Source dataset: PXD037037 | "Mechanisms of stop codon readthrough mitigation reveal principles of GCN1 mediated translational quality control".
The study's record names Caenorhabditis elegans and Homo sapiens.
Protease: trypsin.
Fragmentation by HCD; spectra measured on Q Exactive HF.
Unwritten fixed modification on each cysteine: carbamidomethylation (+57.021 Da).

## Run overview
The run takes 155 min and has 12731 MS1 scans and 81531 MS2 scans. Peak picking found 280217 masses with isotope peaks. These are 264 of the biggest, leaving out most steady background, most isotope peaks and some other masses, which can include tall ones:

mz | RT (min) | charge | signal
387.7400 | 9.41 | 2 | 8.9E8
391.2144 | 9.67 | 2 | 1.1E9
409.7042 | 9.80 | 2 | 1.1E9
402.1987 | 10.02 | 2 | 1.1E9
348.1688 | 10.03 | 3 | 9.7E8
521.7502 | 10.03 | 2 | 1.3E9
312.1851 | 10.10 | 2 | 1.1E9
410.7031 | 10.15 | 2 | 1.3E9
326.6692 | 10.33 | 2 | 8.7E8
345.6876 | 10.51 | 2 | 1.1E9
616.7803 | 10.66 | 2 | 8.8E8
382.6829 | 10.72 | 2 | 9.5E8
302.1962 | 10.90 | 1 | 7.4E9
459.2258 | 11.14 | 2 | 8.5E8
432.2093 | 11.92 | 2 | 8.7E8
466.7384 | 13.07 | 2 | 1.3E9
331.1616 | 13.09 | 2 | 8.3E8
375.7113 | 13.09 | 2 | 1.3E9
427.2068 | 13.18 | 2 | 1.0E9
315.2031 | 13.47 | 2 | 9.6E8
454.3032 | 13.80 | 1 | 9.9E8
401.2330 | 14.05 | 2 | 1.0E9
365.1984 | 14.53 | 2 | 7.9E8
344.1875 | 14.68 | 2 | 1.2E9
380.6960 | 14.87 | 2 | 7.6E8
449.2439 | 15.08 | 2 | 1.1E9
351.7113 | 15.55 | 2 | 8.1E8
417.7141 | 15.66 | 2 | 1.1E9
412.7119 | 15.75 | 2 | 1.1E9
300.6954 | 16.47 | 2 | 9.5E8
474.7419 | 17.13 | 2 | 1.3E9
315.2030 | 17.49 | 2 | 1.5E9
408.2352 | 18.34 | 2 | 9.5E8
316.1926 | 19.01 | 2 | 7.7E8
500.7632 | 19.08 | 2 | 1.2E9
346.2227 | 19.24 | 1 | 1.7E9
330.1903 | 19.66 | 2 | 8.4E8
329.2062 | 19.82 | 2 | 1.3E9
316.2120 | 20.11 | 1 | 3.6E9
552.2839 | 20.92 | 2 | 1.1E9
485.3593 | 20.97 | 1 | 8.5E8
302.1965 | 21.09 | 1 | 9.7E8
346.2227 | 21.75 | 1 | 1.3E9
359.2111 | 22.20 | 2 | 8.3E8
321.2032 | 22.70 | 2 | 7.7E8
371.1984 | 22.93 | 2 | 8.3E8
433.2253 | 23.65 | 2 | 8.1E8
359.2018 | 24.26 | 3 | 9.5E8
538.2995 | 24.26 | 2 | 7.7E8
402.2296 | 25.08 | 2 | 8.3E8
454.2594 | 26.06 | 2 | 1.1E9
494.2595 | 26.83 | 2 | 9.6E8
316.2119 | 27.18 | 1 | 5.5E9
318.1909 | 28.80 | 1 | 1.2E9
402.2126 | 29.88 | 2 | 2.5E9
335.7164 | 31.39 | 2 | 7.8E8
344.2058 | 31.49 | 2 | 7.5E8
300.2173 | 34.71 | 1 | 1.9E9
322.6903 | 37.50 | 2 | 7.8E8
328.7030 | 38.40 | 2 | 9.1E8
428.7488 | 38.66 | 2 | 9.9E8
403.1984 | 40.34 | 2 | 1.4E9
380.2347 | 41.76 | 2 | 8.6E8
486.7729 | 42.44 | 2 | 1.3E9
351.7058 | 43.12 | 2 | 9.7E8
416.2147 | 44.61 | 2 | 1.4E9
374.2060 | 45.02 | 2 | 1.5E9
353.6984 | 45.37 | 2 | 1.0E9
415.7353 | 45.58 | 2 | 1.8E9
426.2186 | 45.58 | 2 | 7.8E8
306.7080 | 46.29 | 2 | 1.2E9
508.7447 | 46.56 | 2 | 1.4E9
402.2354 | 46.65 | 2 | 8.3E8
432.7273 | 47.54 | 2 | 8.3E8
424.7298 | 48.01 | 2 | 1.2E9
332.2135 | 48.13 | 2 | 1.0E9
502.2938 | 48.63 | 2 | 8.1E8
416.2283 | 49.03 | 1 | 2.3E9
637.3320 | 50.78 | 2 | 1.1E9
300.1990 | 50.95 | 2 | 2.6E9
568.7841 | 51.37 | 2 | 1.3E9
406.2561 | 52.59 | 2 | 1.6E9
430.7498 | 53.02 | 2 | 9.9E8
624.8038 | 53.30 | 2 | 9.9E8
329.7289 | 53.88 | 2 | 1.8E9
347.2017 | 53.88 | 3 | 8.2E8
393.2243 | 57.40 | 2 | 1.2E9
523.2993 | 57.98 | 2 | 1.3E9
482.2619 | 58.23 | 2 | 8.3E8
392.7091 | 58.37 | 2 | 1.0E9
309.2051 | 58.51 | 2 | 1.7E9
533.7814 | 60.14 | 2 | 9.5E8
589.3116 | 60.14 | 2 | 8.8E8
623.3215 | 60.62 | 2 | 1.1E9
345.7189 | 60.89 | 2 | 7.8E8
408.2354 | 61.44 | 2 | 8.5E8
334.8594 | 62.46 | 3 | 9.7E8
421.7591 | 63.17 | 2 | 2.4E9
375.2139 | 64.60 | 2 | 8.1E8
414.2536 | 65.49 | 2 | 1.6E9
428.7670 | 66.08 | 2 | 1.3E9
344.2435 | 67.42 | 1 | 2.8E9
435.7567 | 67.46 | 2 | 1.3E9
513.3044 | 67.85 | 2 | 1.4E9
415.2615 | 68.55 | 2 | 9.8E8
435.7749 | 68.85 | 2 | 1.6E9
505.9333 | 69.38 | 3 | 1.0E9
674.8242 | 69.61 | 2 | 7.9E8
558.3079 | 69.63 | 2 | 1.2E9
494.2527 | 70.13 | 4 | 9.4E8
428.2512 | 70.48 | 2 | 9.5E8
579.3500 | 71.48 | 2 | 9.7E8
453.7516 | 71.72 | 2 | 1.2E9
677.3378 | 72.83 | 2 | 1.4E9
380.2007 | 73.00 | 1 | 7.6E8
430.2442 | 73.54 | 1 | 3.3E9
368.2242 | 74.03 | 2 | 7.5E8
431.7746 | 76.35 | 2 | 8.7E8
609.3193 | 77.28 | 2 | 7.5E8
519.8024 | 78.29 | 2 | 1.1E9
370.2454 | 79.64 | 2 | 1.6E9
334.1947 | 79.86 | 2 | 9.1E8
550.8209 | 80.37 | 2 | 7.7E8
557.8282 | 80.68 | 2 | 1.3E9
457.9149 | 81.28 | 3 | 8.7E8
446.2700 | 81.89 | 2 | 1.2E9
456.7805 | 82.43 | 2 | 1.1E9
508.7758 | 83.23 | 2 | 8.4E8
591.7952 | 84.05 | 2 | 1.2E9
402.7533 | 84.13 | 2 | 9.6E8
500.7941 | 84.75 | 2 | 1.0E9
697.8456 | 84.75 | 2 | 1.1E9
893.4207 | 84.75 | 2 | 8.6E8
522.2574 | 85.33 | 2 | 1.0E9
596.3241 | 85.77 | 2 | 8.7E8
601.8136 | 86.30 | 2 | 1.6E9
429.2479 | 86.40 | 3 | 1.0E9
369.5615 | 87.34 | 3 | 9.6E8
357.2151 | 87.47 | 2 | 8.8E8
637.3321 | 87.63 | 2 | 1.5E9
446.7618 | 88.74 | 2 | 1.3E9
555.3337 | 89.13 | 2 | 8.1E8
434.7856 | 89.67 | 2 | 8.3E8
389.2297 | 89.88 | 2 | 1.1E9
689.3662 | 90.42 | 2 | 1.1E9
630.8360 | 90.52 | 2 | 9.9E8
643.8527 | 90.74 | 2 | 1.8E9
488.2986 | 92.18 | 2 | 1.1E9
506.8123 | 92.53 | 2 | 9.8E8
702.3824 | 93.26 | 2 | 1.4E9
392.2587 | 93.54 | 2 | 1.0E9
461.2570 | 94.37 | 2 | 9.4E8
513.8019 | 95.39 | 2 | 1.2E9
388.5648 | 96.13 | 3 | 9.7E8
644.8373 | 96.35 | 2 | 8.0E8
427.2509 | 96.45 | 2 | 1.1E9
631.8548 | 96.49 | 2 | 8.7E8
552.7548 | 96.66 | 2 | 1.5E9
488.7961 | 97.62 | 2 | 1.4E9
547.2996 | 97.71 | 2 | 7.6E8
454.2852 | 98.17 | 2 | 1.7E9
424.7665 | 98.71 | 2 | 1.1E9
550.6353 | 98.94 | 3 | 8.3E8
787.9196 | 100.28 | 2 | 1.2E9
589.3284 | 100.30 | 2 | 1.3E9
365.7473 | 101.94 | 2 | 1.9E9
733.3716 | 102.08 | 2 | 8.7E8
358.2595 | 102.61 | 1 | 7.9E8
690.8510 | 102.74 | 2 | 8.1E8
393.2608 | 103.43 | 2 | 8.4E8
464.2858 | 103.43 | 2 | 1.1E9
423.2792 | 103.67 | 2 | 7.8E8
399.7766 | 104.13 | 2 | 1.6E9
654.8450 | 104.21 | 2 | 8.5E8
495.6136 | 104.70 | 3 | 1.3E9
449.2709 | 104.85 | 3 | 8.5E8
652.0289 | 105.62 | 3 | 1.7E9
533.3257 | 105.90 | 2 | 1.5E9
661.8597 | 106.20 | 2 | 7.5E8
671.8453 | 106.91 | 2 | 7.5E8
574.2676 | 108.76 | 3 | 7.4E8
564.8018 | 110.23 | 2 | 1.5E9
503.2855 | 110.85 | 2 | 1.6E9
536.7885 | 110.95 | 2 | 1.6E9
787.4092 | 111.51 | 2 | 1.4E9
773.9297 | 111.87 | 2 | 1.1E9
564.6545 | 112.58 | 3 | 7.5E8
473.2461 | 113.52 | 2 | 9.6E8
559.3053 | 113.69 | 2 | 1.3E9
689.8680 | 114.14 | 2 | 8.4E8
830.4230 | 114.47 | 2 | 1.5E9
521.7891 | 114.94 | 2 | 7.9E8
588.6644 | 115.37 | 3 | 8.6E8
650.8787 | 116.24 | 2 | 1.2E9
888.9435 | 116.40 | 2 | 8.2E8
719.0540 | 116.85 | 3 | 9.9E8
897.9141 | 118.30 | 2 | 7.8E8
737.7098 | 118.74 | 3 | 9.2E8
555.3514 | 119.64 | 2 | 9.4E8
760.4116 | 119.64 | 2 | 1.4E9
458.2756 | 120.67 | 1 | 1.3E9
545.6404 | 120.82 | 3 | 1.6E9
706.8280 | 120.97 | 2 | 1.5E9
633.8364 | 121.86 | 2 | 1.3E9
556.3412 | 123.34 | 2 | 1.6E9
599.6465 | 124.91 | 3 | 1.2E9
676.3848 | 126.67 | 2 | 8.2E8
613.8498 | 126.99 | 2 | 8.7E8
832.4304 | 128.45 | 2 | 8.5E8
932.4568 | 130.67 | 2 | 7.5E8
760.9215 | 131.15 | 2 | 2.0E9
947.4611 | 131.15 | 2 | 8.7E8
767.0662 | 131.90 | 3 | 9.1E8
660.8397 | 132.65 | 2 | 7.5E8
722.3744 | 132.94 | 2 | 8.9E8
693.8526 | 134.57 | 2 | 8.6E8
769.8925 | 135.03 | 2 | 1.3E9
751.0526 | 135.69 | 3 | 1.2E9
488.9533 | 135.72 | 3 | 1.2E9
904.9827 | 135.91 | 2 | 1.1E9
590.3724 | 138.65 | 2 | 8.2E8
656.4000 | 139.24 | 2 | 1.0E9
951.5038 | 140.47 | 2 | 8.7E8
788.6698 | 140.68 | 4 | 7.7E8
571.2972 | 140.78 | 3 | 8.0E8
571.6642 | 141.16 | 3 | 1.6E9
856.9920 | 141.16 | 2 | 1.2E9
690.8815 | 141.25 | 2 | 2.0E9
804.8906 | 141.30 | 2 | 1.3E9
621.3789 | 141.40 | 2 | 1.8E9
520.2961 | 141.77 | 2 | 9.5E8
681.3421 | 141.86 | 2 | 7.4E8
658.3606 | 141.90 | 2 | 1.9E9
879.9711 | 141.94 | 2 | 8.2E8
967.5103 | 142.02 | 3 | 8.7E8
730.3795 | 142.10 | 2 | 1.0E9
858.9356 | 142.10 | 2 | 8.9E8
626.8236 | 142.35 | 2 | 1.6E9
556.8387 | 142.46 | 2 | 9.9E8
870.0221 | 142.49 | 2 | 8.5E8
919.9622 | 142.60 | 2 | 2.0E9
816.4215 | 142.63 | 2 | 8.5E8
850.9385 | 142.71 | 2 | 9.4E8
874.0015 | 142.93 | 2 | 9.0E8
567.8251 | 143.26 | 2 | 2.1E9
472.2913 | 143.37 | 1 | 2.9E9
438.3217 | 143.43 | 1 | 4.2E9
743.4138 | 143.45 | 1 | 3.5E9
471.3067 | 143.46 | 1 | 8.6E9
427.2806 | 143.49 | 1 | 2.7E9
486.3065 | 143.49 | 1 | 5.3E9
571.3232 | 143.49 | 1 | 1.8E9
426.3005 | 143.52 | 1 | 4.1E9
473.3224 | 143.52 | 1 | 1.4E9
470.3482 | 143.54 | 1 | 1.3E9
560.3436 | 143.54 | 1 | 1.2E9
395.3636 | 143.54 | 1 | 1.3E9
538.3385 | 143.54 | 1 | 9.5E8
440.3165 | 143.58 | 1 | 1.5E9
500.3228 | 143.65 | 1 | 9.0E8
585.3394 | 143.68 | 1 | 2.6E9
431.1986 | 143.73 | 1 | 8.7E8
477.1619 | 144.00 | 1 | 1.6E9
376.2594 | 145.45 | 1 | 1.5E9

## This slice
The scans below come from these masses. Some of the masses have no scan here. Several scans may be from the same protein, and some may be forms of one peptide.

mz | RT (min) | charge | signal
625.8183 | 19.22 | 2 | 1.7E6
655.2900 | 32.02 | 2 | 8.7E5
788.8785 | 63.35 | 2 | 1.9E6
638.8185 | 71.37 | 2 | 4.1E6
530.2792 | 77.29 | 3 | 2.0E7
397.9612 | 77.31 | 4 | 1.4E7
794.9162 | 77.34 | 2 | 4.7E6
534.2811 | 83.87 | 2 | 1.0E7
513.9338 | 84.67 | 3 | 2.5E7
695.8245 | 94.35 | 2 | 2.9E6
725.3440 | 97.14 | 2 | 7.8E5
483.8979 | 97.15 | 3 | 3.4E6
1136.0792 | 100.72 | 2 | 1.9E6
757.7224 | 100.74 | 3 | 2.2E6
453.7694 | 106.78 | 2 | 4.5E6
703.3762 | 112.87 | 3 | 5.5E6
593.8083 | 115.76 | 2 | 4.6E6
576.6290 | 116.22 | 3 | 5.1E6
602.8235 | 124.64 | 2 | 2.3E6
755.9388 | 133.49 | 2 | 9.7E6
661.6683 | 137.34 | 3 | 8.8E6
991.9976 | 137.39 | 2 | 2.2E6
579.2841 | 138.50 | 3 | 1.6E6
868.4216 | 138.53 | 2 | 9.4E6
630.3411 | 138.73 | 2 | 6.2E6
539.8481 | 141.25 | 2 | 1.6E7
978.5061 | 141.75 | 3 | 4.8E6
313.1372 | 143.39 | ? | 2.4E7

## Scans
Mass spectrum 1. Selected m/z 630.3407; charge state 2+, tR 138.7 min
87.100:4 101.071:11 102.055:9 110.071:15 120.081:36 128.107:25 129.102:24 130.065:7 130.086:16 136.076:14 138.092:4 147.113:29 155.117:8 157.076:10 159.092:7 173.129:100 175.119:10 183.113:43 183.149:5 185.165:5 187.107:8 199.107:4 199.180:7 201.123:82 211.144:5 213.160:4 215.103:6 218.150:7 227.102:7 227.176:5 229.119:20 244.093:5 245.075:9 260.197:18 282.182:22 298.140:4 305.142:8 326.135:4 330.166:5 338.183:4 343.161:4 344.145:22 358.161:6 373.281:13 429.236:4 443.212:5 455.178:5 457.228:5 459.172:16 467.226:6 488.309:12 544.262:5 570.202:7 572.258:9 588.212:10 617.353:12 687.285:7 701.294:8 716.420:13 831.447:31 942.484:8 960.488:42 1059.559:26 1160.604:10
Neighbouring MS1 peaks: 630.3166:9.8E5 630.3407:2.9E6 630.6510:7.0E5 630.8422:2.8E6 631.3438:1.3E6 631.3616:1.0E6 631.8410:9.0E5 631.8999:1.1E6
First choice: VTVEDVEDILK
Certainty: confident, 99%
From: Neuroblastoma-amplified sequence (smgl-1, P90841)
Ion assignments: 102.06 [imm. E], 129.10 [y1-H2O], 130.09 [y1-NH3], 147.11 [y1], 173.13 [a2], 183.11 [b2-H2O], 187.11 [internal-DV-CO], 199.18 [internal-IL-CO], 201.12 [b2], 215.10 [internal-DV], 227.18 [internal-IL], 229.12 [internal-VE], 245.08 [internal-ED], 260.20 [y2], 282.18 [b3-H2O], 326.14 [internal-VED-H2O], 330.17 [internal-TVE], 344.15 [internal-VED], 358.16 [internal-EDI], 373.28 [y3], 429.24 [b4], 443.21 [internal-VEDV], 457.23 [internal-VEDI], 459.17 [internal-DVED], 488.31 [y4], 544.26 [b5], 617.35 [y5], 716.42 [y6], 831.45 [y7], 942.48 [y8-H2O], 960.49 [y8], 1059.56 [y9], 1160.60 [y10]

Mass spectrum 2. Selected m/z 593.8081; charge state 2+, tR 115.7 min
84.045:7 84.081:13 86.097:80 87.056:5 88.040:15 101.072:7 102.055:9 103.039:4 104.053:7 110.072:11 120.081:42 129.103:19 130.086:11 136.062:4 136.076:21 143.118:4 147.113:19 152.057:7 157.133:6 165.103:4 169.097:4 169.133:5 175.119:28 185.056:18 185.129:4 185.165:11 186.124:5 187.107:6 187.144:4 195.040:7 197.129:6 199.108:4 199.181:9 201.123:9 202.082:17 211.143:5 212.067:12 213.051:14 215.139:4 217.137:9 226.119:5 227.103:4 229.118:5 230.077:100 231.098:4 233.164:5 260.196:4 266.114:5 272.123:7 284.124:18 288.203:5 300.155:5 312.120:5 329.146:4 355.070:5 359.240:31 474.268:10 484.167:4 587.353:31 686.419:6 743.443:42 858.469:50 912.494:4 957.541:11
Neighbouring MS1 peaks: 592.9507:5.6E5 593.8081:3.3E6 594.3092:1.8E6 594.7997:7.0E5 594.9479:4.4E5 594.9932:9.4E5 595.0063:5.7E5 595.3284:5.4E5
First choice: DNVDGVLDAIR
Certainty: confident, 99%
From: Pre-rRNA-processing protein TSR1 homolog (tag-151, Q19329)
Ion assignments: 86.10 [imm. L/I], 87.06 [imm. N], 88.04 [a1], 157.13 [internal-AI-CO], 175.12 [y1], 185.13 [internal-AI], 201.12 [internal-LD-CO], 202.08 [a2], 212.07 [b2-H2O], 213.05 [b2-NH3], 229.12 [internal-LD], 230.08 [b2], 272.12 [internal-VDG], 288.20 [y2], 300.16 [internal-LDA], 312.12 [b3-NH3], 329.15 [b3], 359.24 [y3], 474.27 [y4], 484.17 [b5-NH3], 587.35 [y5], 686.42 [y6], 743.44 [y7], 858.47 [y8], 957.54 [y9]

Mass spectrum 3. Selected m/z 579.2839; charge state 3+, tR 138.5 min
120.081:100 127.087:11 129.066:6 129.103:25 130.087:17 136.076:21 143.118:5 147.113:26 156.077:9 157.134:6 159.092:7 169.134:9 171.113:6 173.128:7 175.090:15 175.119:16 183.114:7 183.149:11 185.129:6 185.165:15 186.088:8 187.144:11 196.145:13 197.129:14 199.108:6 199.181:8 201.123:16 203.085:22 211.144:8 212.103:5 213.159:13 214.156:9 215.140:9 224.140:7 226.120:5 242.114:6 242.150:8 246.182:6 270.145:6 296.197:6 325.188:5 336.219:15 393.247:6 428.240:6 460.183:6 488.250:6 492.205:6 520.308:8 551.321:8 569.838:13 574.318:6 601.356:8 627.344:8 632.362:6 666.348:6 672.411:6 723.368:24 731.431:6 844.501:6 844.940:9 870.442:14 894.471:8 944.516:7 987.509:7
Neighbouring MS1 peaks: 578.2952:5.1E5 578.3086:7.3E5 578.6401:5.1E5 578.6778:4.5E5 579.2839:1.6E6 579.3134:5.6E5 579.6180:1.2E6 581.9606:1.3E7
First choice: FAQEYAGVFGDASFVK
Certainty: fairly confident, 90%
From: SAM50-like protein gop-3 (gop-3, P46576)
Ion assignments: 120.08 [imm. F], 129.10 [y1-H2O], 130.09 [y1-NH3], 136.08 [imm. Y], 147.11 [y1], 197.13 [y3²⁺], 246.18 [y2], 393.25 [y3], 551.32 [y5], 666.35 [y6], 723.37 [y7], 870.44 [y8]

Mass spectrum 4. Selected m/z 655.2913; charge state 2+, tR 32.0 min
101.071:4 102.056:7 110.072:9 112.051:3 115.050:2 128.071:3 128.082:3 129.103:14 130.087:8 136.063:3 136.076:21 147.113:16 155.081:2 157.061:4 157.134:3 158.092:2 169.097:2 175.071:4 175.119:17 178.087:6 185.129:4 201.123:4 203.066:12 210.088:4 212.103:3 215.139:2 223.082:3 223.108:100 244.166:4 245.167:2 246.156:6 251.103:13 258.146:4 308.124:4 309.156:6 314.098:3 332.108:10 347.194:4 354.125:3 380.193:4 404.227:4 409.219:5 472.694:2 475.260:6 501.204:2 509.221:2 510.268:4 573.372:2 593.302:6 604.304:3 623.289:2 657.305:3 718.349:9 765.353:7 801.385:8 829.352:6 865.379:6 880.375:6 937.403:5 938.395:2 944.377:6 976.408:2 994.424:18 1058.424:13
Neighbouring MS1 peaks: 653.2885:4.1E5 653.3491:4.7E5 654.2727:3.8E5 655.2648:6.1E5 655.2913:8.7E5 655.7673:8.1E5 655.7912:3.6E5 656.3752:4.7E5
First choice: SDELM(+15.99)NEATQR
Certainty: confident, 99%
From: Neuroblastoma-amplified sequence (smgl-1, P90841)
Ion assignments: 101.07 [imm. Q], 102.06 [imm. E], 158.09 [y1-NH3], 175.07 [a2], 175.12 [y1], 203.07 [b2], 314.10 [b3-H2O], 332.11 [b3], 404.23 [y3], 475.26 [y4], 604.30 [y5], 623.29 [prec-CH4SO²⁺], 718.35 [y6], 801.39 [y7-CH4SO], 865.38 [y7]

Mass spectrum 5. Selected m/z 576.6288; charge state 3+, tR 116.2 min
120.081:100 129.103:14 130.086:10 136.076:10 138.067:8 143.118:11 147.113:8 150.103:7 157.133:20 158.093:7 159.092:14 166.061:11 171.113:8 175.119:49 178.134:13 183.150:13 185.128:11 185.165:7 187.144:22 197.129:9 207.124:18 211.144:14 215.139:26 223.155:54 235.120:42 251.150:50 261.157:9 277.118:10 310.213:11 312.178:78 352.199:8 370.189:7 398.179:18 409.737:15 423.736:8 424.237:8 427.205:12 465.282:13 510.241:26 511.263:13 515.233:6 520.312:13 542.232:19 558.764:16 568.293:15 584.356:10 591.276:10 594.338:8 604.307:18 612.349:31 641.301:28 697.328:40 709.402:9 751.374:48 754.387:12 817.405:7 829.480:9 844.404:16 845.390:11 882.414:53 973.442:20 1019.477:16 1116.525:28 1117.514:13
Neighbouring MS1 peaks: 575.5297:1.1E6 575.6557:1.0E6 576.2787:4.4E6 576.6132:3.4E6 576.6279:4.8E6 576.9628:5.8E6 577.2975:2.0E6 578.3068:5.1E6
First choice: HLTLFPHMFSNVER
Certainty: confident, 99%
From: Female germline-specific tumor suppressor gld-1 (gld-1, Q17339)
Ion assignments: 120.08 [imm. F], 158.09 [y1-NH3], 175.12 [y1], 187.14 [internal-LT-CO], 197.13 [internal-LT-H2O], 207.12 [internal-PH-CO], 215.14 [internal-LT], 223.16 [a2], 235.12 [internal-PH], 251.15 [b2], 352.20 [b3], 423.74 [b7²⁺], 424.24 [b7²⁺+i], 465.28 [b4], 510.24 [y8²⁺], 558.76 [y9²⁺], 584.36 [a5], 594.34 [b5-H2O], 604.31 [y5], 612.35 [b5], 709.40 [b6], 751.37 [y6], 882.41 [y7], 1019.48 [y8], 1116.53 [y9]

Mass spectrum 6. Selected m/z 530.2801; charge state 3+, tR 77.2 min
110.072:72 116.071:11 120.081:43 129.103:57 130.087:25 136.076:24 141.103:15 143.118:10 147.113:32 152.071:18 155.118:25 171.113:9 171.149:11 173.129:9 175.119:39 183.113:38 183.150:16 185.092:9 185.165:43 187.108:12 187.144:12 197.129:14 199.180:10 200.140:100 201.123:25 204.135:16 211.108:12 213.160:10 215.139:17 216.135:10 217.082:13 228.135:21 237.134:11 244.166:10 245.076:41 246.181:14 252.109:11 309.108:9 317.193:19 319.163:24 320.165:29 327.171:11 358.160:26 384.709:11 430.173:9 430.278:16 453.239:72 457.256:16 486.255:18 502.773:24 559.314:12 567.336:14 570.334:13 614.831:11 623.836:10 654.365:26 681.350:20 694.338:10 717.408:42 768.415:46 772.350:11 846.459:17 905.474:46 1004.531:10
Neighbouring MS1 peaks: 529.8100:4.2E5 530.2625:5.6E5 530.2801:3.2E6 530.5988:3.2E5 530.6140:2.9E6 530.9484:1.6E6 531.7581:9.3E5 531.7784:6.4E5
First choice: NLDELVHNSHLAAR
Certainty: confident, 99%
From: SAM50-like protein gop-3 (gop-3, P46576)
Ion assignments: 110.07 [imm. H], 175.12 [y1], 185.17 [internal-LV-CO], 200.14 [a2], 211.11 [b2-NH3], 213.16 [internal-LV], 217.08 [internal-DE-CO], 228.14 [b2], 237.13 [internal-VH], 245.08 [internal-DE], 252.11 [internal-HN], 317.19 [y3], 358.16 [internal-LDE], 384.71 [y7²⁺], 430.28 [y4], 453.24 [y8²⁺], 502.77 [y9²⁺], 559.31 [y10²⁺], 567.34 [y5], 614.83 [y11-H2O²⁺], 623.84 [y11²⁺], 654.37 [y6], 681.35 [y12²⁺], 768.42 [y7], 905.47 [y8], 1004.53 [y9]

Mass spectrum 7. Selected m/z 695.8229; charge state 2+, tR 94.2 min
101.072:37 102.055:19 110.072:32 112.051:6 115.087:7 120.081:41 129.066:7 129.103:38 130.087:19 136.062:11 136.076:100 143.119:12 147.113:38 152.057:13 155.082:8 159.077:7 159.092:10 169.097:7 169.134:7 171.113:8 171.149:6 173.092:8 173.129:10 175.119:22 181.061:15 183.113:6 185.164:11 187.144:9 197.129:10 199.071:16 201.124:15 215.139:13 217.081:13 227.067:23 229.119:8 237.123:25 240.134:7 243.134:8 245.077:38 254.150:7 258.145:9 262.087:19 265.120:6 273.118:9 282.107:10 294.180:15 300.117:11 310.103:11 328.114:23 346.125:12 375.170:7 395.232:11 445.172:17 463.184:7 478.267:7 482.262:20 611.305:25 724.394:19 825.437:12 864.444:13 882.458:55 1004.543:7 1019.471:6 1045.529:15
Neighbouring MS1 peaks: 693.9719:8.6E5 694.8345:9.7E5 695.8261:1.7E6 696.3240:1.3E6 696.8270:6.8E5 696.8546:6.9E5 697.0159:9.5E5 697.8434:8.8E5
First choice: EDTYGTIESTFK
Certainty: confident, 99%
From: SHSP domain-containing protein (CELE_Y55F3BR.6, A0A1I6CMC9)
Ion assignments: 102.06 [a1], 120.08 [imm. F], 129.10 [y1-H2O], 130.09 [y1-NH3], 136.08 [imm. Y], 147.11 [y1], 159.08 [internal-GT], 187.14 [internal-TI-CO], 197.13 [internal-TI-H2O], 215.14 [internal-TI], 217.08 [a2], 227.07 [b2-H2O], 237.12 [internal-TY-CO], 243.13 [internal-IE], 245.08 [b2], 265.12 [internal-TY], 294.18 [y2], 328.11 [b3-H2O], 346.13 [b3], 395.23 [y3], 482.26 [y4], 611.31 [y5], 724.39 [y6], 825.44 [y7], 864.44 [y8-H2O], 882.46 [y8], 1045.53 [y9]

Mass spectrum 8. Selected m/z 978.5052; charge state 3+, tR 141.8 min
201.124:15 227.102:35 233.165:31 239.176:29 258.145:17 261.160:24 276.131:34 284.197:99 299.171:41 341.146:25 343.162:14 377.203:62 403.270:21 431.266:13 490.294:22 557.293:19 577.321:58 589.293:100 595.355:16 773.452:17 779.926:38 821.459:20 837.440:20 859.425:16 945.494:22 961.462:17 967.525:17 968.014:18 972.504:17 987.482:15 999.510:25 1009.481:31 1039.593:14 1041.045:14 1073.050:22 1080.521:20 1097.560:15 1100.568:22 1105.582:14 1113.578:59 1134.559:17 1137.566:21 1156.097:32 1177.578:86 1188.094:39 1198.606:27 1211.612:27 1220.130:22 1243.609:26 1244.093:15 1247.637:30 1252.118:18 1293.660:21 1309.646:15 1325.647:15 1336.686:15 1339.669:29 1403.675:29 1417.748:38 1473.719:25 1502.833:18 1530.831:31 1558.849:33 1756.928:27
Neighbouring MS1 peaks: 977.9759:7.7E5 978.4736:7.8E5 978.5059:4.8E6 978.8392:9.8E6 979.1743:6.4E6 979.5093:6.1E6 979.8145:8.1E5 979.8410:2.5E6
First choice: VALFQTEFPRVELPEPAGDM(+15.99)ISITEK
Certainty: confident, 99%
From: Female germline-specific tumor suppressor gld-1 (gld-1, Q17339)
Ion assignments: 201.12 [internal-IS], 227.10 [internal-PE], 233.17 [internal-LF-CO], 258.15 [y2-H2O], 261.16 [internal-LF], 284.20 [b3], 341.15 [internal-PAGD], 377.20 [y3], 403.27 [a4], 431.27 [b4], 557.29 [y11-CH4SO²⁺], 577.32 [y5], 589.29 [y11²⁺], 595.36 [internal-PRVEL], 837.44 [y7], 945.49 [y9-CH4SO], 972.50 [prec-H2O³⁺], 999.51 [y18²⁺], 1009.48 [y9], 1041.05 [y19-CH4SO²⁺], 1073.05 [y19²⁺], 1080.52 [y10], 1113.58 [y11-CH4SO], 1137.57 [y20²⁺], 1156.10 [y21-CH4SO²⁺], 1177.58 [y11], 1188.09 [y21²⁺], 1220.13 [y22-CH4SO²⁺], 1243.61 [y22-NH3²⁺], 1252.12 [y22²⁺], 1293.66 [y23-CH4SO²⁺], 1325.65 [y23²⁺], 1339.67 [y13-CH4SO], 1403.68 [y13], 1417.75 [b12], 1502.83 [a13], 1530.83 [b13], 1756.93 [b15]

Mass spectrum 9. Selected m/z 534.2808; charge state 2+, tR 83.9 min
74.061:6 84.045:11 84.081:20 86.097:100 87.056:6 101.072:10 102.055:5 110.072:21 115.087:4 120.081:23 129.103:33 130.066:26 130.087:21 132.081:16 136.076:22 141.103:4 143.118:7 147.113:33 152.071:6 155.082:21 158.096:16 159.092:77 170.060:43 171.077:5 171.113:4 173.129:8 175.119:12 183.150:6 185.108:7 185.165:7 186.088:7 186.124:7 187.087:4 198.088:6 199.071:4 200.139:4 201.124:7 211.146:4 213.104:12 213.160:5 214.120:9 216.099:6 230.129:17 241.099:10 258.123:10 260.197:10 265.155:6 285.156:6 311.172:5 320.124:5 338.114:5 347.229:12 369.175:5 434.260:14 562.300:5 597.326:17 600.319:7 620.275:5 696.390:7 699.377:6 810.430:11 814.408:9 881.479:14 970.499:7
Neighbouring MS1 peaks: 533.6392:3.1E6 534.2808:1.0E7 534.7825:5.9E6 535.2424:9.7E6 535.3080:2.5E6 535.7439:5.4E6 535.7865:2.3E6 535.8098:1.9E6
First choice: WANVYSSLK
Certainty: confident, 99%
From: Choline/carnitine acyltransferase domain-containing protein (B0395.3, Q17499)
Ion assignments: 84.08 [imm. K-NH3], 86.10 [imm. L/I], 87.06 [imm. N], 129.10 [y1-H2O], 130.09 [y1-NH3], 136.08 [imm. Y], 147.11 [y1], 159.09 [imm. W], 173.13 [internal-SL-CO], 186.09 [internal-AN], 186.12 [internal-NV-CO], 201.12 [internal-SL], 214.12 [internal-NV], 230.13 [a2], 258.12 [b2], 260.20 [y2], 285.16 [internal-ANV], 347.23 [y3], 434.26 [y4], 597.33 [y5], 696.39 [y6], 810.43 [y7], 881.48 [y8]

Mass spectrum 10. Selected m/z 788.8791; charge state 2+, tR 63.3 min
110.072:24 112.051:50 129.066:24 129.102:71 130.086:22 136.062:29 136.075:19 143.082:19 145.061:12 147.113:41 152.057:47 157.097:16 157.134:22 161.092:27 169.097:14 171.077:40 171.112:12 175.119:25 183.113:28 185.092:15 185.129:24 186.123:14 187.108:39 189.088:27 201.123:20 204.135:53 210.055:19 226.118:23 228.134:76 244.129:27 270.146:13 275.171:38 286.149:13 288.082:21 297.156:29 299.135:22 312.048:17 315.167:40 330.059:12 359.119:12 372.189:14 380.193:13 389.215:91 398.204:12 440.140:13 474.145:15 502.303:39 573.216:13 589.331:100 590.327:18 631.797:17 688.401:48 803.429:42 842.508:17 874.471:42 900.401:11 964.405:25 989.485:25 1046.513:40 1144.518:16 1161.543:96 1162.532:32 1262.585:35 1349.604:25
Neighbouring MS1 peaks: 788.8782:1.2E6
First choice: AGVSTN(+0.98)GDADVSLNAGK
Certainty: confident, 99%
From: SAM50-like protein gop-3 (gop-3, P46576)
Ion assignments: 129.07 [b2], 129.10 [y1-H2O], 130.09 [y1-NH3], 147.11 [y1], 157.10 [internal-GV], 161.09 [internal-ST-CO], 171.08 [internal-ST-H2O], 183.11 [internal-SL-H2O], 186.12 [y2-H2O], 187.11 [y2-NH3], 189.09 [internal-ST], 201.12 [internal-SL], 204.14 [y2], 226.12 [internal-GVS-H2O], 228.13 [b3], 244.13 [internal-GVS], 275.17 [y3], 288.08 [internal-N(+0.98)GD], 297.16 [b4-H2O], 315.17 [b4], 359.12 [internal-N(+0.98)GDA], 372.19 [y4-NH3], 389.22 [y4], 398.20 [b5-H2O], 502.30 [y5], 589.33 [y6], 631.80 [y13²⁺], 688.40 [y7], 803.43 [y8], 874.47 [y9], 989.49 [y10], 1046.51 [y11], 1144.52 [y12-NH3], 1161.54 [y12], 1262.59 [y13]

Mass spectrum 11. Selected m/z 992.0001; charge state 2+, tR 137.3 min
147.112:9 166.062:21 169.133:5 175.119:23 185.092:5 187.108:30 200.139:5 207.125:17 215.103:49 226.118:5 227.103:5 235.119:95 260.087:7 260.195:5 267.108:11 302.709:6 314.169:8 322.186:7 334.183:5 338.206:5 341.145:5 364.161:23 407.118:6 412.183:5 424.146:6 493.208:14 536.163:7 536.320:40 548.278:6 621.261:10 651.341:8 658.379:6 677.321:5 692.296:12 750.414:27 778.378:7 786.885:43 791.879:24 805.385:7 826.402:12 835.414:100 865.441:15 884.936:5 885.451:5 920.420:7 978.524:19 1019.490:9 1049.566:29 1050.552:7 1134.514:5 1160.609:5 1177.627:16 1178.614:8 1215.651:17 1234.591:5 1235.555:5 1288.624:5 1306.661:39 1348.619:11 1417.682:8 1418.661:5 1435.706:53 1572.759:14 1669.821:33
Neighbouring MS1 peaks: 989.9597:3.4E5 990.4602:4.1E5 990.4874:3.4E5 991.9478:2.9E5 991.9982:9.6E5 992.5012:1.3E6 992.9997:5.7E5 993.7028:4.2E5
First choice: DVVPHEEQALDVDTIFR
Certainty: confident, 99%
From: Chondroitin proteoglycan 4 domain-containing protein (CELE_F18A1.7, Q19536)
Ion assignments: 175.12 [y1], 187.11 [a2], 207.13 [internal-PH-CO], 215.10 [b2], 235.12 [internal-PH], 267.11 [internal-HE], 314.17 [b3], 322.19 [y2], 364.16 [internal-PHE], 536.32 [y4], 548.28 [b5], 621.26 [internal-PHEEQ], 651.34 [y5], 677.32 [b6], 692.30 [internal-PHEEQA], 750.41 [y6], 778.38 [y13-NH3²⁺], 786.89 [y13²⁺], 826.40 [y14-H2O²⁺], 835.41 [y14²⁺], 865.44 [y7], 884.94 [y15²⁺], 978.52 [y8], 1049.57 [y9], 1160.61 [y10-NH3], 1177.63 [y10], 1306.66 [y11], 1417.68 [y12-H2O], 1418.66 [y12-NH3], 1435.71 [y12], 1572.76 [y13], 1669.82 [y14]

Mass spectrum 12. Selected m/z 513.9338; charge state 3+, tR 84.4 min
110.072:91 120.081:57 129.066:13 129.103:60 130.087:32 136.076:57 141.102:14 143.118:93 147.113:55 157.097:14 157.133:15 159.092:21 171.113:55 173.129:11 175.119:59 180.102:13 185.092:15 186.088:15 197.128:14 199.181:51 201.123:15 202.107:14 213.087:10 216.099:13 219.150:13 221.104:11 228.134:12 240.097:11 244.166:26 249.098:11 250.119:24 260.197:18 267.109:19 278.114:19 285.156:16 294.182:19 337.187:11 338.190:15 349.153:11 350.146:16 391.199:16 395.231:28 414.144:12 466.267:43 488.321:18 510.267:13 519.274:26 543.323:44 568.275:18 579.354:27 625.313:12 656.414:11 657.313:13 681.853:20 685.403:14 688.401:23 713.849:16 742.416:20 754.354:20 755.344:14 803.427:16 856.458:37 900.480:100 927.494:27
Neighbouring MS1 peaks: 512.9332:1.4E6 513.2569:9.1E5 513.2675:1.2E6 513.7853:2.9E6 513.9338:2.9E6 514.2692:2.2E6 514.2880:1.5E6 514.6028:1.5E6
First choice: ILM(+15.99)EHPDAESLIR
Certainty: confident, 99%
From: Neuroblastoma-amplified sequence (smgl-1, P90841)
Ion assignments: 110.07 [imm. H], 175.12 [y1], 199.18 [a2], 350.15 [internal-HPD], 414.14 [internal-M(+15.99)EH], 488.32 [y4], 510.27 [y9-H2O²⁺], 519.27 [y9²⁺], 625.31 [y11-CH4SO²⁺], 657.31 [y11²⁺], 681.85 [y12-CH4SO²⁺], 688.40 [y6], 713.85 [y12²⁺], 803.43 [y7], 900.48 [y8]
Another precursor seems to contribute: VANYIATFK/2 at m/z 513.79, with 147.11 [y1], 171.11 [b2], 285.16 [b3], 294.18 [y2], 395.23 [y3], 466.27 [y4], 579.35 [y5], 742.42 [y6], 856.46 [y7], 927.49 [y8]

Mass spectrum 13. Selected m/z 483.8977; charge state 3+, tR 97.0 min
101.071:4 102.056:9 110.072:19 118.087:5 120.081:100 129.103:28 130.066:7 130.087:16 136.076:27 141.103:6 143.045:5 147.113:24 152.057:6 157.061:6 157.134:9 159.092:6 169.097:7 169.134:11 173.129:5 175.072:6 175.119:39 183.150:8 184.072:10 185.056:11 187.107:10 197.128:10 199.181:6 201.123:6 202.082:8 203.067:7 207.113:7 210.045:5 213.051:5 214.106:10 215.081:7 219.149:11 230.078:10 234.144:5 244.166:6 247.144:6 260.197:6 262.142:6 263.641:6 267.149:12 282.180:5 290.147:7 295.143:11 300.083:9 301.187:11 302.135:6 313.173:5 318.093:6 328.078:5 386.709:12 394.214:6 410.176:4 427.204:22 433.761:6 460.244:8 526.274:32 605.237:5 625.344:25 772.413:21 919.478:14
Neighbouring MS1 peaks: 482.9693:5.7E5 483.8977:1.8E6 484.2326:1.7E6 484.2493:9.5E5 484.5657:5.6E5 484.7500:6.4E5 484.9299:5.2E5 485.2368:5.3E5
First choice: NDSDVFFVVHDR
Certainty: confident, 99%
From: Protein tost-1 (tost-1, Q18490)
Ion assignments: 110.07 [imm. H], 120.08 [imm. F], 175.07 [internal-DS-CO], 175.12 [y1], 185.06 [internal-DS-H2O], 202.08 [a2], 203.07 [internal-DS], 213.05 [b2-NH3], 214.11 [y3²⁺], 219.15 [internal-VF-CO], 230.08 [b2], 247.14 [internal-VF], 263.64 [y4²⁺], 267.15 [internal-FF-CO], 290.15 [y2], 295.14 [internal-FF], 300.08 [b3-NH3], 302.14 [internal-SDV], 313.17 [y5²⁺], 318.09 [internal-DSD], 386.71 [y6²⁺], 394.21 [internal-VFF], 410.18 [y3-NH3], 427.20 [y3], 460.24 [y7²⁺], 526.27 [y4], 625.34 [y5], 772.41 [y6], 919.48 [y7]

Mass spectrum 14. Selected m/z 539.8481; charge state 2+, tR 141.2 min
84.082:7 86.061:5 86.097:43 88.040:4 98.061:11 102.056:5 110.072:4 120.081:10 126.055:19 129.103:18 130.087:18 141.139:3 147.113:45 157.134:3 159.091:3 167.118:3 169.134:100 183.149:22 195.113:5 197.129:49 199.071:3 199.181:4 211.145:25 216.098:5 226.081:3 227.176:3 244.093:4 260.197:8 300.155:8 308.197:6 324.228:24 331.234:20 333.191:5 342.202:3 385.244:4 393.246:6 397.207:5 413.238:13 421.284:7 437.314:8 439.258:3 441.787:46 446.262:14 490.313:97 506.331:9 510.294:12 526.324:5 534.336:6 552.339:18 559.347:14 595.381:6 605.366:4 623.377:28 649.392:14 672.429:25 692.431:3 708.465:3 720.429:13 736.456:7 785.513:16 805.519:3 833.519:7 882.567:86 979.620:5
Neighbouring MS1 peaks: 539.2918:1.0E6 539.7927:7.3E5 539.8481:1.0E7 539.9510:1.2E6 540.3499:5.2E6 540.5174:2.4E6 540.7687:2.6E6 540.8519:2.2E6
First choice: VPPLLLDAIK
Certainty: confident, 99%
From: Neuroblastoma-amplified sequence (smgl-1, P90841)
Ion assignments: 84.08 [imm. K-NH3], 86.10 [imm. L/I], 88.04 [imm. D], 129.10 [y1-H2O], 130.09 [y1-NH3], 147.11 [y1], 167.12 [internal-PP-CO], 169.13 [a2], 183.15 [internal-PL-CO], 195.11 [internal-PP], 197.13 [b2], 199.18 [internal-LL-CO], 211.15 [internal-PL], 227.18 [internal-LL], 260.20 [y2], 300.16 [internal-LDA], 308.20 [internal-PPL], 324.23 [internal-PLL], 331.23 [y3], 342.20 [internal-LLD], 413.24 [internal-LLDA], 421.28 [internal-PPLL], 437.31 [internal-PLLL], 441.79 [y8²⁺], 446.26 [y4], 490.31 [y9²⁺], 552.34 [internal-PLLLD], 559.35 [y5], 623.38 [internal-PLLLDA], 649.39 [internal-PPLLLD], 672.43 [y6], 785.51 [y7], 882.57 [y8], 979.62 [y9]

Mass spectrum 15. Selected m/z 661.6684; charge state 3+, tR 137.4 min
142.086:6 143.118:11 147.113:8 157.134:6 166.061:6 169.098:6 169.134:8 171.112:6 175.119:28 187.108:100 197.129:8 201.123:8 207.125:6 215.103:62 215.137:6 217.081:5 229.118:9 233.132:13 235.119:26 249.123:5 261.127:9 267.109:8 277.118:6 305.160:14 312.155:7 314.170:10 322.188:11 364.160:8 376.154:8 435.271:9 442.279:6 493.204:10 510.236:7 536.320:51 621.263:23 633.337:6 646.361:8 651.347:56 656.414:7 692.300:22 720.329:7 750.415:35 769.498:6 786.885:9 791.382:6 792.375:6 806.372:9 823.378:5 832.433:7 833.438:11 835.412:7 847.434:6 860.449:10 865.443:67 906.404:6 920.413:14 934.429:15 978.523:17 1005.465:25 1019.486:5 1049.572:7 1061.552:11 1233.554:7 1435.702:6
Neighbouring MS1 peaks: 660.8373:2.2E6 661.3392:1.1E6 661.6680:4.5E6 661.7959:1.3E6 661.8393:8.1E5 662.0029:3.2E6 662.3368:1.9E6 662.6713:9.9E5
Same neutral mass as scan 11, at another charge and at about the same time. Recurring here: that scan's y5, y6, y7, y8, y9, y12, y13²⁺ and y14²⁺.
First choice: DVVPHEEQALDVDTIFR
Certainty: confident, 99%
From: Chondroitin proteoglycan 4 domain-containing protein (CELE_F18A1.7, Q19536)
Ion assignments: 169.13 [internal-VP-CO], 175.12 [y1], 187.11 [a2], 197.13 [internal-VP], 201.12 [internal-LD-CO], 207.13 [internal-PH-CO], 215.10 [b2], 215.14 [internal-TI], 217.08 [internal-DT], 229.12 [internal-LD], 235.12 [internal-PH], 267.11 [internal-HE], 305.16 [y2-NH3], 314.17 [b3], 322.19 [y2], 364.16 [internal-PHE], 435.27 [y3], 493.20 [internal-PHEE], 536.32 [y4], 621.26 [internal-PHEEQ], 633.34 [y5-H2O], 651.35 [y5], 692.30 [internal-PHEEQA], 750.42 [y6], 786.89 [y13²⁺], 806.37 [b7], 835.41 [y14²⁺], 847.43 [y7-H2O], 865.44 [y7], 934.43 [b8], 978.52 [y8], 1005.47 [b9], 1049.57 [y9], 1435.70 [y12]

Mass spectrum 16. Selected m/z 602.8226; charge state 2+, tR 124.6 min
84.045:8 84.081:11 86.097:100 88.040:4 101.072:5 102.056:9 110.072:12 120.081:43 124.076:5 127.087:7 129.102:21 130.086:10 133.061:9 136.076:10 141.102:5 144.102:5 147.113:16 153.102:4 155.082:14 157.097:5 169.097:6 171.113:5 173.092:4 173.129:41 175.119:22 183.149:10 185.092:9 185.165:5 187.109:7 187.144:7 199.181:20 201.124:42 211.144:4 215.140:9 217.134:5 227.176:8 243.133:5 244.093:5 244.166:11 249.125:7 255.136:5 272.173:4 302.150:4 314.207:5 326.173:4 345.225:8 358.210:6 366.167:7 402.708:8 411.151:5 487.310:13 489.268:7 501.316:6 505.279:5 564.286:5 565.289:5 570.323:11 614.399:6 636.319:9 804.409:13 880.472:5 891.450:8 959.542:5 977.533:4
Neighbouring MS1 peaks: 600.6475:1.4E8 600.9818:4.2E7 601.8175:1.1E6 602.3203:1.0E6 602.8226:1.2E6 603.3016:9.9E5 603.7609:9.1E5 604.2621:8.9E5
First choice: SLLSPAMFNPK
Certainty: confident, 99%
From: Female germline-specific tumor suppressor gld-1 (gld-1, Q17339)
Ion assignments: 84.08 [imm. K-NH3], 86.10 [imm. L/I], 120.08 [imm. F], 129.10 [y1-H2O], 130.09 [y1-NH3], 141.10 [internal-PA-CO], 147.11 [y1], 157.10 [internal-SP-CO], 169.10 [internal-PA], 173.13 [a2], 185.09 [internal-SP], 199.18 [internal-LL-CO], 201.12 [b2], 227.18 [internal-LL], 244.17 [y2], 314.21 [b3], 358.21 [y3], 402.71 [y7²⁺], 505.28 [y4], 636.32 [y5], 804.41 [y7]

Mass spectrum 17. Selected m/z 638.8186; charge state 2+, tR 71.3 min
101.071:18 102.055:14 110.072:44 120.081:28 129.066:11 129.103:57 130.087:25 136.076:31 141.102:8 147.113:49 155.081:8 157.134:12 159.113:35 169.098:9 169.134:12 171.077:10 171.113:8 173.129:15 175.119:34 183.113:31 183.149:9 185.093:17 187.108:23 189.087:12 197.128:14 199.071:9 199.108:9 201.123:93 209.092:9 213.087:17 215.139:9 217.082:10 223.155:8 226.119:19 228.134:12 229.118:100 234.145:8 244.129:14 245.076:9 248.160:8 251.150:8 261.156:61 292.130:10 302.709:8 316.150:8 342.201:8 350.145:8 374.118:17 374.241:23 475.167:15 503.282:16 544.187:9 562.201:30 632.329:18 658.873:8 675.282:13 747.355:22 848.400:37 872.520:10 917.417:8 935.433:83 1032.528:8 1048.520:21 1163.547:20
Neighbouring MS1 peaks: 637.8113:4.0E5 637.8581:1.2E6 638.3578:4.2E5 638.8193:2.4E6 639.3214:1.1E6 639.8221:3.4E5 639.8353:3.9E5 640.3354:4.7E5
First choice: LDISTDEEINK
Certainty: confident, 99%
From: Choline/carnitine acyltransferase domain-containing protein (B0395.3, Q17499)
Ion assignments: 102.06 [imm. E], 129.10 [y1-H2O], 130.09 [y1-NH3], 147.11 [y1], 171.08 [internal-ST-H2O], 189.09 [internal-ST], 199.07 [internal-TD-H2O], 201.12 [a2], 217.08 [internal-TD], 228.13 [internal-IN], 229.12 [b2], 244.13 [y2-NH3], 245.08 [internal-DE], 261.16 [y2], 316.15 [internal-DIS], 342.20 [b3], 374.12 [internal-DEE], 374.24 [y3], 475.17 [internal-TDEE], 503.28 [y4], 632.33 [y5], 747.36 [y6], 848.40 [y7], 917.42 [y8-H2O], 935.43 [y8], 1048.52 [y9], 1163.55 [y10]

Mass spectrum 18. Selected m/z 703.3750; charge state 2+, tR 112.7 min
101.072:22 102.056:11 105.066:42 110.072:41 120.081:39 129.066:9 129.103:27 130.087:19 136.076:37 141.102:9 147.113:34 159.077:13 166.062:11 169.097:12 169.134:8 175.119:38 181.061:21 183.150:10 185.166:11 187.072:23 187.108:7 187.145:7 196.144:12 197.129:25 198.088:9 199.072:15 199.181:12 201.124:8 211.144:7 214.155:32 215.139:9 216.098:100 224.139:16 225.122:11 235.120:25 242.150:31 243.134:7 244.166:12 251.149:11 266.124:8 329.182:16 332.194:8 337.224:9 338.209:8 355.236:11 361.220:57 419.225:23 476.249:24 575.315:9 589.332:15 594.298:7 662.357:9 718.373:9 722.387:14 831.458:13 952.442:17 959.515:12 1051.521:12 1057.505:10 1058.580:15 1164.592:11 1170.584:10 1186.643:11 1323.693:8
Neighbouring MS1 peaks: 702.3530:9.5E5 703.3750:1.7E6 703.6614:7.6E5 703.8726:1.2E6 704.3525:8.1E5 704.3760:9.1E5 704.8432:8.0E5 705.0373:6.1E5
First choice: QLLVDDFGVSGQK
Certainty: confident, 99%
From: Adenylyltransferase and sulfurtransferase MOCS3 (moc-3, O44510)
Ion assignments: 101.07 [a1], 120.08 [imm. F], 129.10 [y1-H2O], 130.09 [y1-NH3], 147.11 [y1], 214.16 [a2], 224.14 [b2-H2O], 225.12 [b2-NH3], 242.15 [b2], 332.19 [y3], 337.22 [b3-H2O], 338.21 [b3-NH3], 355.24 [b3], 419.23 [y4], 575.32 [y6], 722.39 [y7], 952.44 [y9], 1051.52 [y10], 1057.51 [b10-NH3], 1164.59 [y11]
Another precursor seems to contribute: SQLQSQLHQVQLELDSVR/3 at m/z 703.38, with 175.12 [y1], 216.10 [b2], 329.18 [b3], 361.22 [y3], 476.25 [y4], 589.33 [y5], 718.37 [y6], 831.46 [y7], 959.52 [y8], 1058.58 [y9], 1186.64 [y10]

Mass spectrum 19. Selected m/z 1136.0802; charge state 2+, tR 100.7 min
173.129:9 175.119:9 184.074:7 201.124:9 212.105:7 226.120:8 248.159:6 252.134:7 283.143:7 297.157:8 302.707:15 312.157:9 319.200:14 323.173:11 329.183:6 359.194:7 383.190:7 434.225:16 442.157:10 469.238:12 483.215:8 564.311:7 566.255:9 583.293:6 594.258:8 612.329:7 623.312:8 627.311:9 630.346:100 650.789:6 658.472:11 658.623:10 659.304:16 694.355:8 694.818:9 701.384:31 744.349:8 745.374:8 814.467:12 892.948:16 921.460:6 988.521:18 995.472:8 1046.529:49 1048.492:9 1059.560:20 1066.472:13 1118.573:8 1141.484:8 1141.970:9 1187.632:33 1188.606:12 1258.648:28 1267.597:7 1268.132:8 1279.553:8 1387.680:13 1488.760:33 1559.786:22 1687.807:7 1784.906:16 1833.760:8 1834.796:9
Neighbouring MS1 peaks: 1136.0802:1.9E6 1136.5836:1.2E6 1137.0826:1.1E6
First choice: SLQTGPGAATEAGAASSLAPVDATK
Certainty: confident, 99%
From: Uncharacterized protein (C25A8.2, Q18144)
Ion assignments: 173.13 [a2], 201.12 [b2], 212.11 [internal-GPG], 226.12 [internal-PGA], 248.16 [y2], 297.16 [internal-PGAA], 312.16 [b3-NH3], 319.20 [y3], 329.18 [b3], 359.19 [internal-ASSL], 383.19 [internal-APVD], 434.23 [y4], 469.24 [b5-H2O], 612.33 [y6-H2O], 623.31 [b7-H2O], 630.35 [y6], 694.36 [y15²⁺], 701.38 [y7], 814.47 [y8], 892.95 [y20²⁺], 921.46 [y21²⁺], 988.52 [y10], 995.47 [b11-H2O], 1059.56 [y11], 1187.63 [y13], 1258.65 [y14], 1387.68 [y15], 1488.76 [y16], 1559.79 [y17], 1784.91 [y20]

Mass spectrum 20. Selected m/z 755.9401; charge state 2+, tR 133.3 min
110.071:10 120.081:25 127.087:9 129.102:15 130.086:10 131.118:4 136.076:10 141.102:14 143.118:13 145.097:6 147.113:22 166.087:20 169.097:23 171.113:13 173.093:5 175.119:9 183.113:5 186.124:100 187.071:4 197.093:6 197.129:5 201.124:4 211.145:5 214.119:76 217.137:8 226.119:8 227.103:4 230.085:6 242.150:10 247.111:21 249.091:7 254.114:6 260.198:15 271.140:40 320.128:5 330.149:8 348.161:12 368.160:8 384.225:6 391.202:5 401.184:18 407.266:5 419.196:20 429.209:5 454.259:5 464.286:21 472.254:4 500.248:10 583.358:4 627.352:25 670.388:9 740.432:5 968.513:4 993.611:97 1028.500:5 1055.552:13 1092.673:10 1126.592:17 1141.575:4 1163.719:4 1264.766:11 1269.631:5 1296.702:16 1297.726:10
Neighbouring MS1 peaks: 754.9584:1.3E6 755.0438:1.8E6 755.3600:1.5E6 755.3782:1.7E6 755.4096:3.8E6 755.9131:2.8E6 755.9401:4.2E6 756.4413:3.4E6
First choice: VM(+15.99)TAVPLLSPTPLR
Certainty: confident, 99%
From: Female germline-specific tumor suppressor gld-1 (gld-1, Q17339)
Ion assignments: 175.12 [y1], 183.11 [b2-CH4SO], 247.11 [b2], 320.13 [internal-M(+15.99)TA], 330.15 [b3-H2O], 348.16 [b3], 391.20 [a4], 401.18 [b4-H2O], 419.20 [b4], 500.25 [b5-H2O], 583.36 [y5], 670.39 [y6], 993.61 [y9], 1092.67 [y10], 1163.72 [y11], 1264.77 [y12]
Another precursor seems to contribute: NVGLASNNIYGFIK/2 at m/z 755.41, with 147.11 [y1], 214.12 [b2], 260.20 [y2], 271.14 [b3], 384.23 [b4], 407.27 [y3], 464.29 [y4], 627.35 [y5], 740.43 [y6], 1055.55 [y9], 1126.59 [y10], 1296.70 [y12]

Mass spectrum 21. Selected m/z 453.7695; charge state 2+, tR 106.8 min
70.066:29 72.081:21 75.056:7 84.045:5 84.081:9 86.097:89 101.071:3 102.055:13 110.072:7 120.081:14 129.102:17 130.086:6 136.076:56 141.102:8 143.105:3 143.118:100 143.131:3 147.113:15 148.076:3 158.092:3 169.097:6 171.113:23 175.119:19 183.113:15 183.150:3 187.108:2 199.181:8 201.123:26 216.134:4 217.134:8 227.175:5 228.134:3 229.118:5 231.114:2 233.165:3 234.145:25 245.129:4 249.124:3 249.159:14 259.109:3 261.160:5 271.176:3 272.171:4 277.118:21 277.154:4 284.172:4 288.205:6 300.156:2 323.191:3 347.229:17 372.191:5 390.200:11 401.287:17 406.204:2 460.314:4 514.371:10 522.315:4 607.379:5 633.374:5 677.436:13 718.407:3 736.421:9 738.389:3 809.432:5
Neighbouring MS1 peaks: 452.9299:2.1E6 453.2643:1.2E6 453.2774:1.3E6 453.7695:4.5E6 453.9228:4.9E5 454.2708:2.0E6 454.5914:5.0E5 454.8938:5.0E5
First choice: GIEFIISK
Certainty: fairly confident, 95%
From: Pre-rRNA-processing protein TSR1 homolog (tag-151, Q19329)
Ion assignments: 84.05 [imm. E-H2O], 84.08 [imm. K-NH3], 86.10 [imm. L/I], 102.06 [imm. E], 120.08 [imm. F], 129.10 [y1-H2O], 130.09 [y1-NH3], 143.12 [a2], 147.11 [y1], 171.11 [b2], 183.11 [internal-IS-H2O], 199.18 [internal-II-CO], 201.12 [internal-IS], 216.13 [y2-H2O], 227.18 [internal-II], 233.17 [internal-FI-CO], 234.15 [y2], 249.12 [internal-EF-CO], 259.11 [internal-EF-H2O], 261.16 [internal-FI], 277.12 [internal-EF], 300.16 [b3], 347.23 [y3], 372.19 [internal-IEF-H2O], 390.20 [internal-IEF], 460.31 [y4], 607.38 [y5], 718.41 [y6-H2O], 736.42 [y6]

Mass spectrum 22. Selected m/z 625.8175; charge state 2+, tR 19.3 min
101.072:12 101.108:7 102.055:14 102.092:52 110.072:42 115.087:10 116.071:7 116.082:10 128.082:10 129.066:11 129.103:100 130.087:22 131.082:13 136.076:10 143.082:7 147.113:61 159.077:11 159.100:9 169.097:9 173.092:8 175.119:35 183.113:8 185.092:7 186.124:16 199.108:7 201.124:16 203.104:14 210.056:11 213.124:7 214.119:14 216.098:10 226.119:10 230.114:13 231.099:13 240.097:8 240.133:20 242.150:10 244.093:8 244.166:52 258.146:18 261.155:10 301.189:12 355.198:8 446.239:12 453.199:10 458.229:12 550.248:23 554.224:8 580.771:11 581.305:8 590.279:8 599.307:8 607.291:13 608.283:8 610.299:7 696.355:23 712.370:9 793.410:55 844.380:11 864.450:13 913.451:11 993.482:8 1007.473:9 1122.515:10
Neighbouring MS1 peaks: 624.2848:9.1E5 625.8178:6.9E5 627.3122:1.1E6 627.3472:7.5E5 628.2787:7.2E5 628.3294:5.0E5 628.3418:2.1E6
First choice: KEEAPPPEEPK
Certainty: confident, 99%
From: Uncharacterized protein (C25A8.2, Q18144)
Ion assignments: 101.11 [a1], 102.06 [imm. E], 129.10 [y1-H2O], 130.09 [y1-NH3], 147.11 [y1], 240.13 [b2-H2O], 244.17 [y2], 258.15 [b2], 355.20 [y3-H2O], 453.20 [internal-PPEE], 458.23 [b4], 550.25 [internal-PPPEE], 599.31 [y5], 696.36 [y6], 793.41 [y7], 864.45 [y8], 993.48 [y9], 1007.47 [b9], 1122.52 [y10]

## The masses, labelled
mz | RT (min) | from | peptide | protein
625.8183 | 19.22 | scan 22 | KEEAPPPEEPK | C25A8.2
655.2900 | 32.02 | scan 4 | SDELM(+15.99)NEATQR | smgl-1
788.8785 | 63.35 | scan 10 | AGVSTN(+0.98)GDADVSLNAGK | gop-3
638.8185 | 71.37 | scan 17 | LDISTDEEINK | Choline/carnitine acyltransferase domain-containing protein (Q17499)
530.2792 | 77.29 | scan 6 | NLDELVHNSHLAAR | gop-3
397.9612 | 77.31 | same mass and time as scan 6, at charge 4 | NLDELVHNSHLAAR | gop-3
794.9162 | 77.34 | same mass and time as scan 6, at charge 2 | NLDELVHNSHLAAR | gop-3
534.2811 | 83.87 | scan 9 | WANVYSSLK | Choline/carnitine acyltransferase domain-containing protein (Q17499)
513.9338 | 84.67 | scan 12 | ILM(+15.99)EHPDAESLIR | smgl-1
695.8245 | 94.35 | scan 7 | EDTYGTIESTFK | SHSP domain-containing protein (A0A1I6CMC9)
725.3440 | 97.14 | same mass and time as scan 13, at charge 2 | NDSDVFFVVHDR | tost-1
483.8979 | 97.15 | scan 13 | NDSDVFFVVHDR | tost-1
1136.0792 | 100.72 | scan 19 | SLQTGPGAATEAGAASSLAPVDATK | C25A8.2
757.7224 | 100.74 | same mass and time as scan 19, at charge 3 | SLQTGPGAATEAGAASSLAPVDATK | C25A8.2
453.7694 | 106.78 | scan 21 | GIEFIISK | tag-151
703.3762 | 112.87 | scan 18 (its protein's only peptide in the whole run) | QLLVDDFGVSGQK | moc-3 (rests on one peptide)
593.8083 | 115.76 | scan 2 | DNVDGVLDAIR | tag-151
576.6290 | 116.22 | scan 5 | HLTLFPHMFSNVER | gld-1
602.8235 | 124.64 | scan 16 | SLLSPAMFNPK | gld-1
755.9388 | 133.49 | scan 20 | VM(+15.99)TAVPLLSPTPLR | gld-1
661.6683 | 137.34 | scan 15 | DVVPHEEQALDVDTIFR | Chondroitin proteoglycan 4 domain-containing protein (Q19536)
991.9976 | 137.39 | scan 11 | DVVPHEEQALDVDTIFR | Chondroitin proteoglycan 4 domain-containing protein (Q19536)
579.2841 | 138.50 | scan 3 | FAQEYAGVFGDASFVK | gop-3
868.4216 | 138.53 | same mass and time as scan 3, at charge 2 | FAQEYAGVFGDASFVK | gop-3
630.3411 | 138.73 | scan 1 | VTVEDVEDILK | smgl-1
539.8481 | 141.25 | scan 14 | VPPLLLDAIK | smgl-1
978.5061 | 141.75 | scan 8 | VALFQTEFPRVELPEPAGDM(+15.99)ISITEK | gld-1
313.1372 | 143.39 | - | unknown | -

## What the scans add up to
- Scans 1, 4, 12 and 14: 4 peptides of Neuroblastoma-amplified sequence (smgl-1, P90841). These scans cover residues 502-512, 662-674, 990-1000 and 1561-1570 of its 1615 residues.
- Scans 2 and 21: 2 peptides of Pre-rRNA-processing protein TSR1 homolog (tag-151, Q19329). These scans cover residues 140-150 and 206-213 of its 785 residues.
- Scans 3, 6 and 10: 3 peptides of SAM50-like protein gop-3 (gop-3, P46576). These scans cover residues 51-64, 107-123 and 258-273 of its 434 residues.
- Scans 5, 8, 16 and 20: 4 peptides of Female germline-specific tumor suppressor gld-1 (gld-1, Q17339). These scans cover residues 97-107, 159-172, 183-208 and 338-351 of its 463 residues.
- Scans 9 and 17: 2 peptides of Choline/carnitine acyltransferase domain-containing protein (B0395.3, Q17499). These scans cover residues 244-252 and 366-376 of its 614 residues.
- Scans 19 and 22: 2 peptides of Uncharacterized protein (C25A8.2, Q18144). These scans cover residues 48-72 and 83-93 of its 149 residues.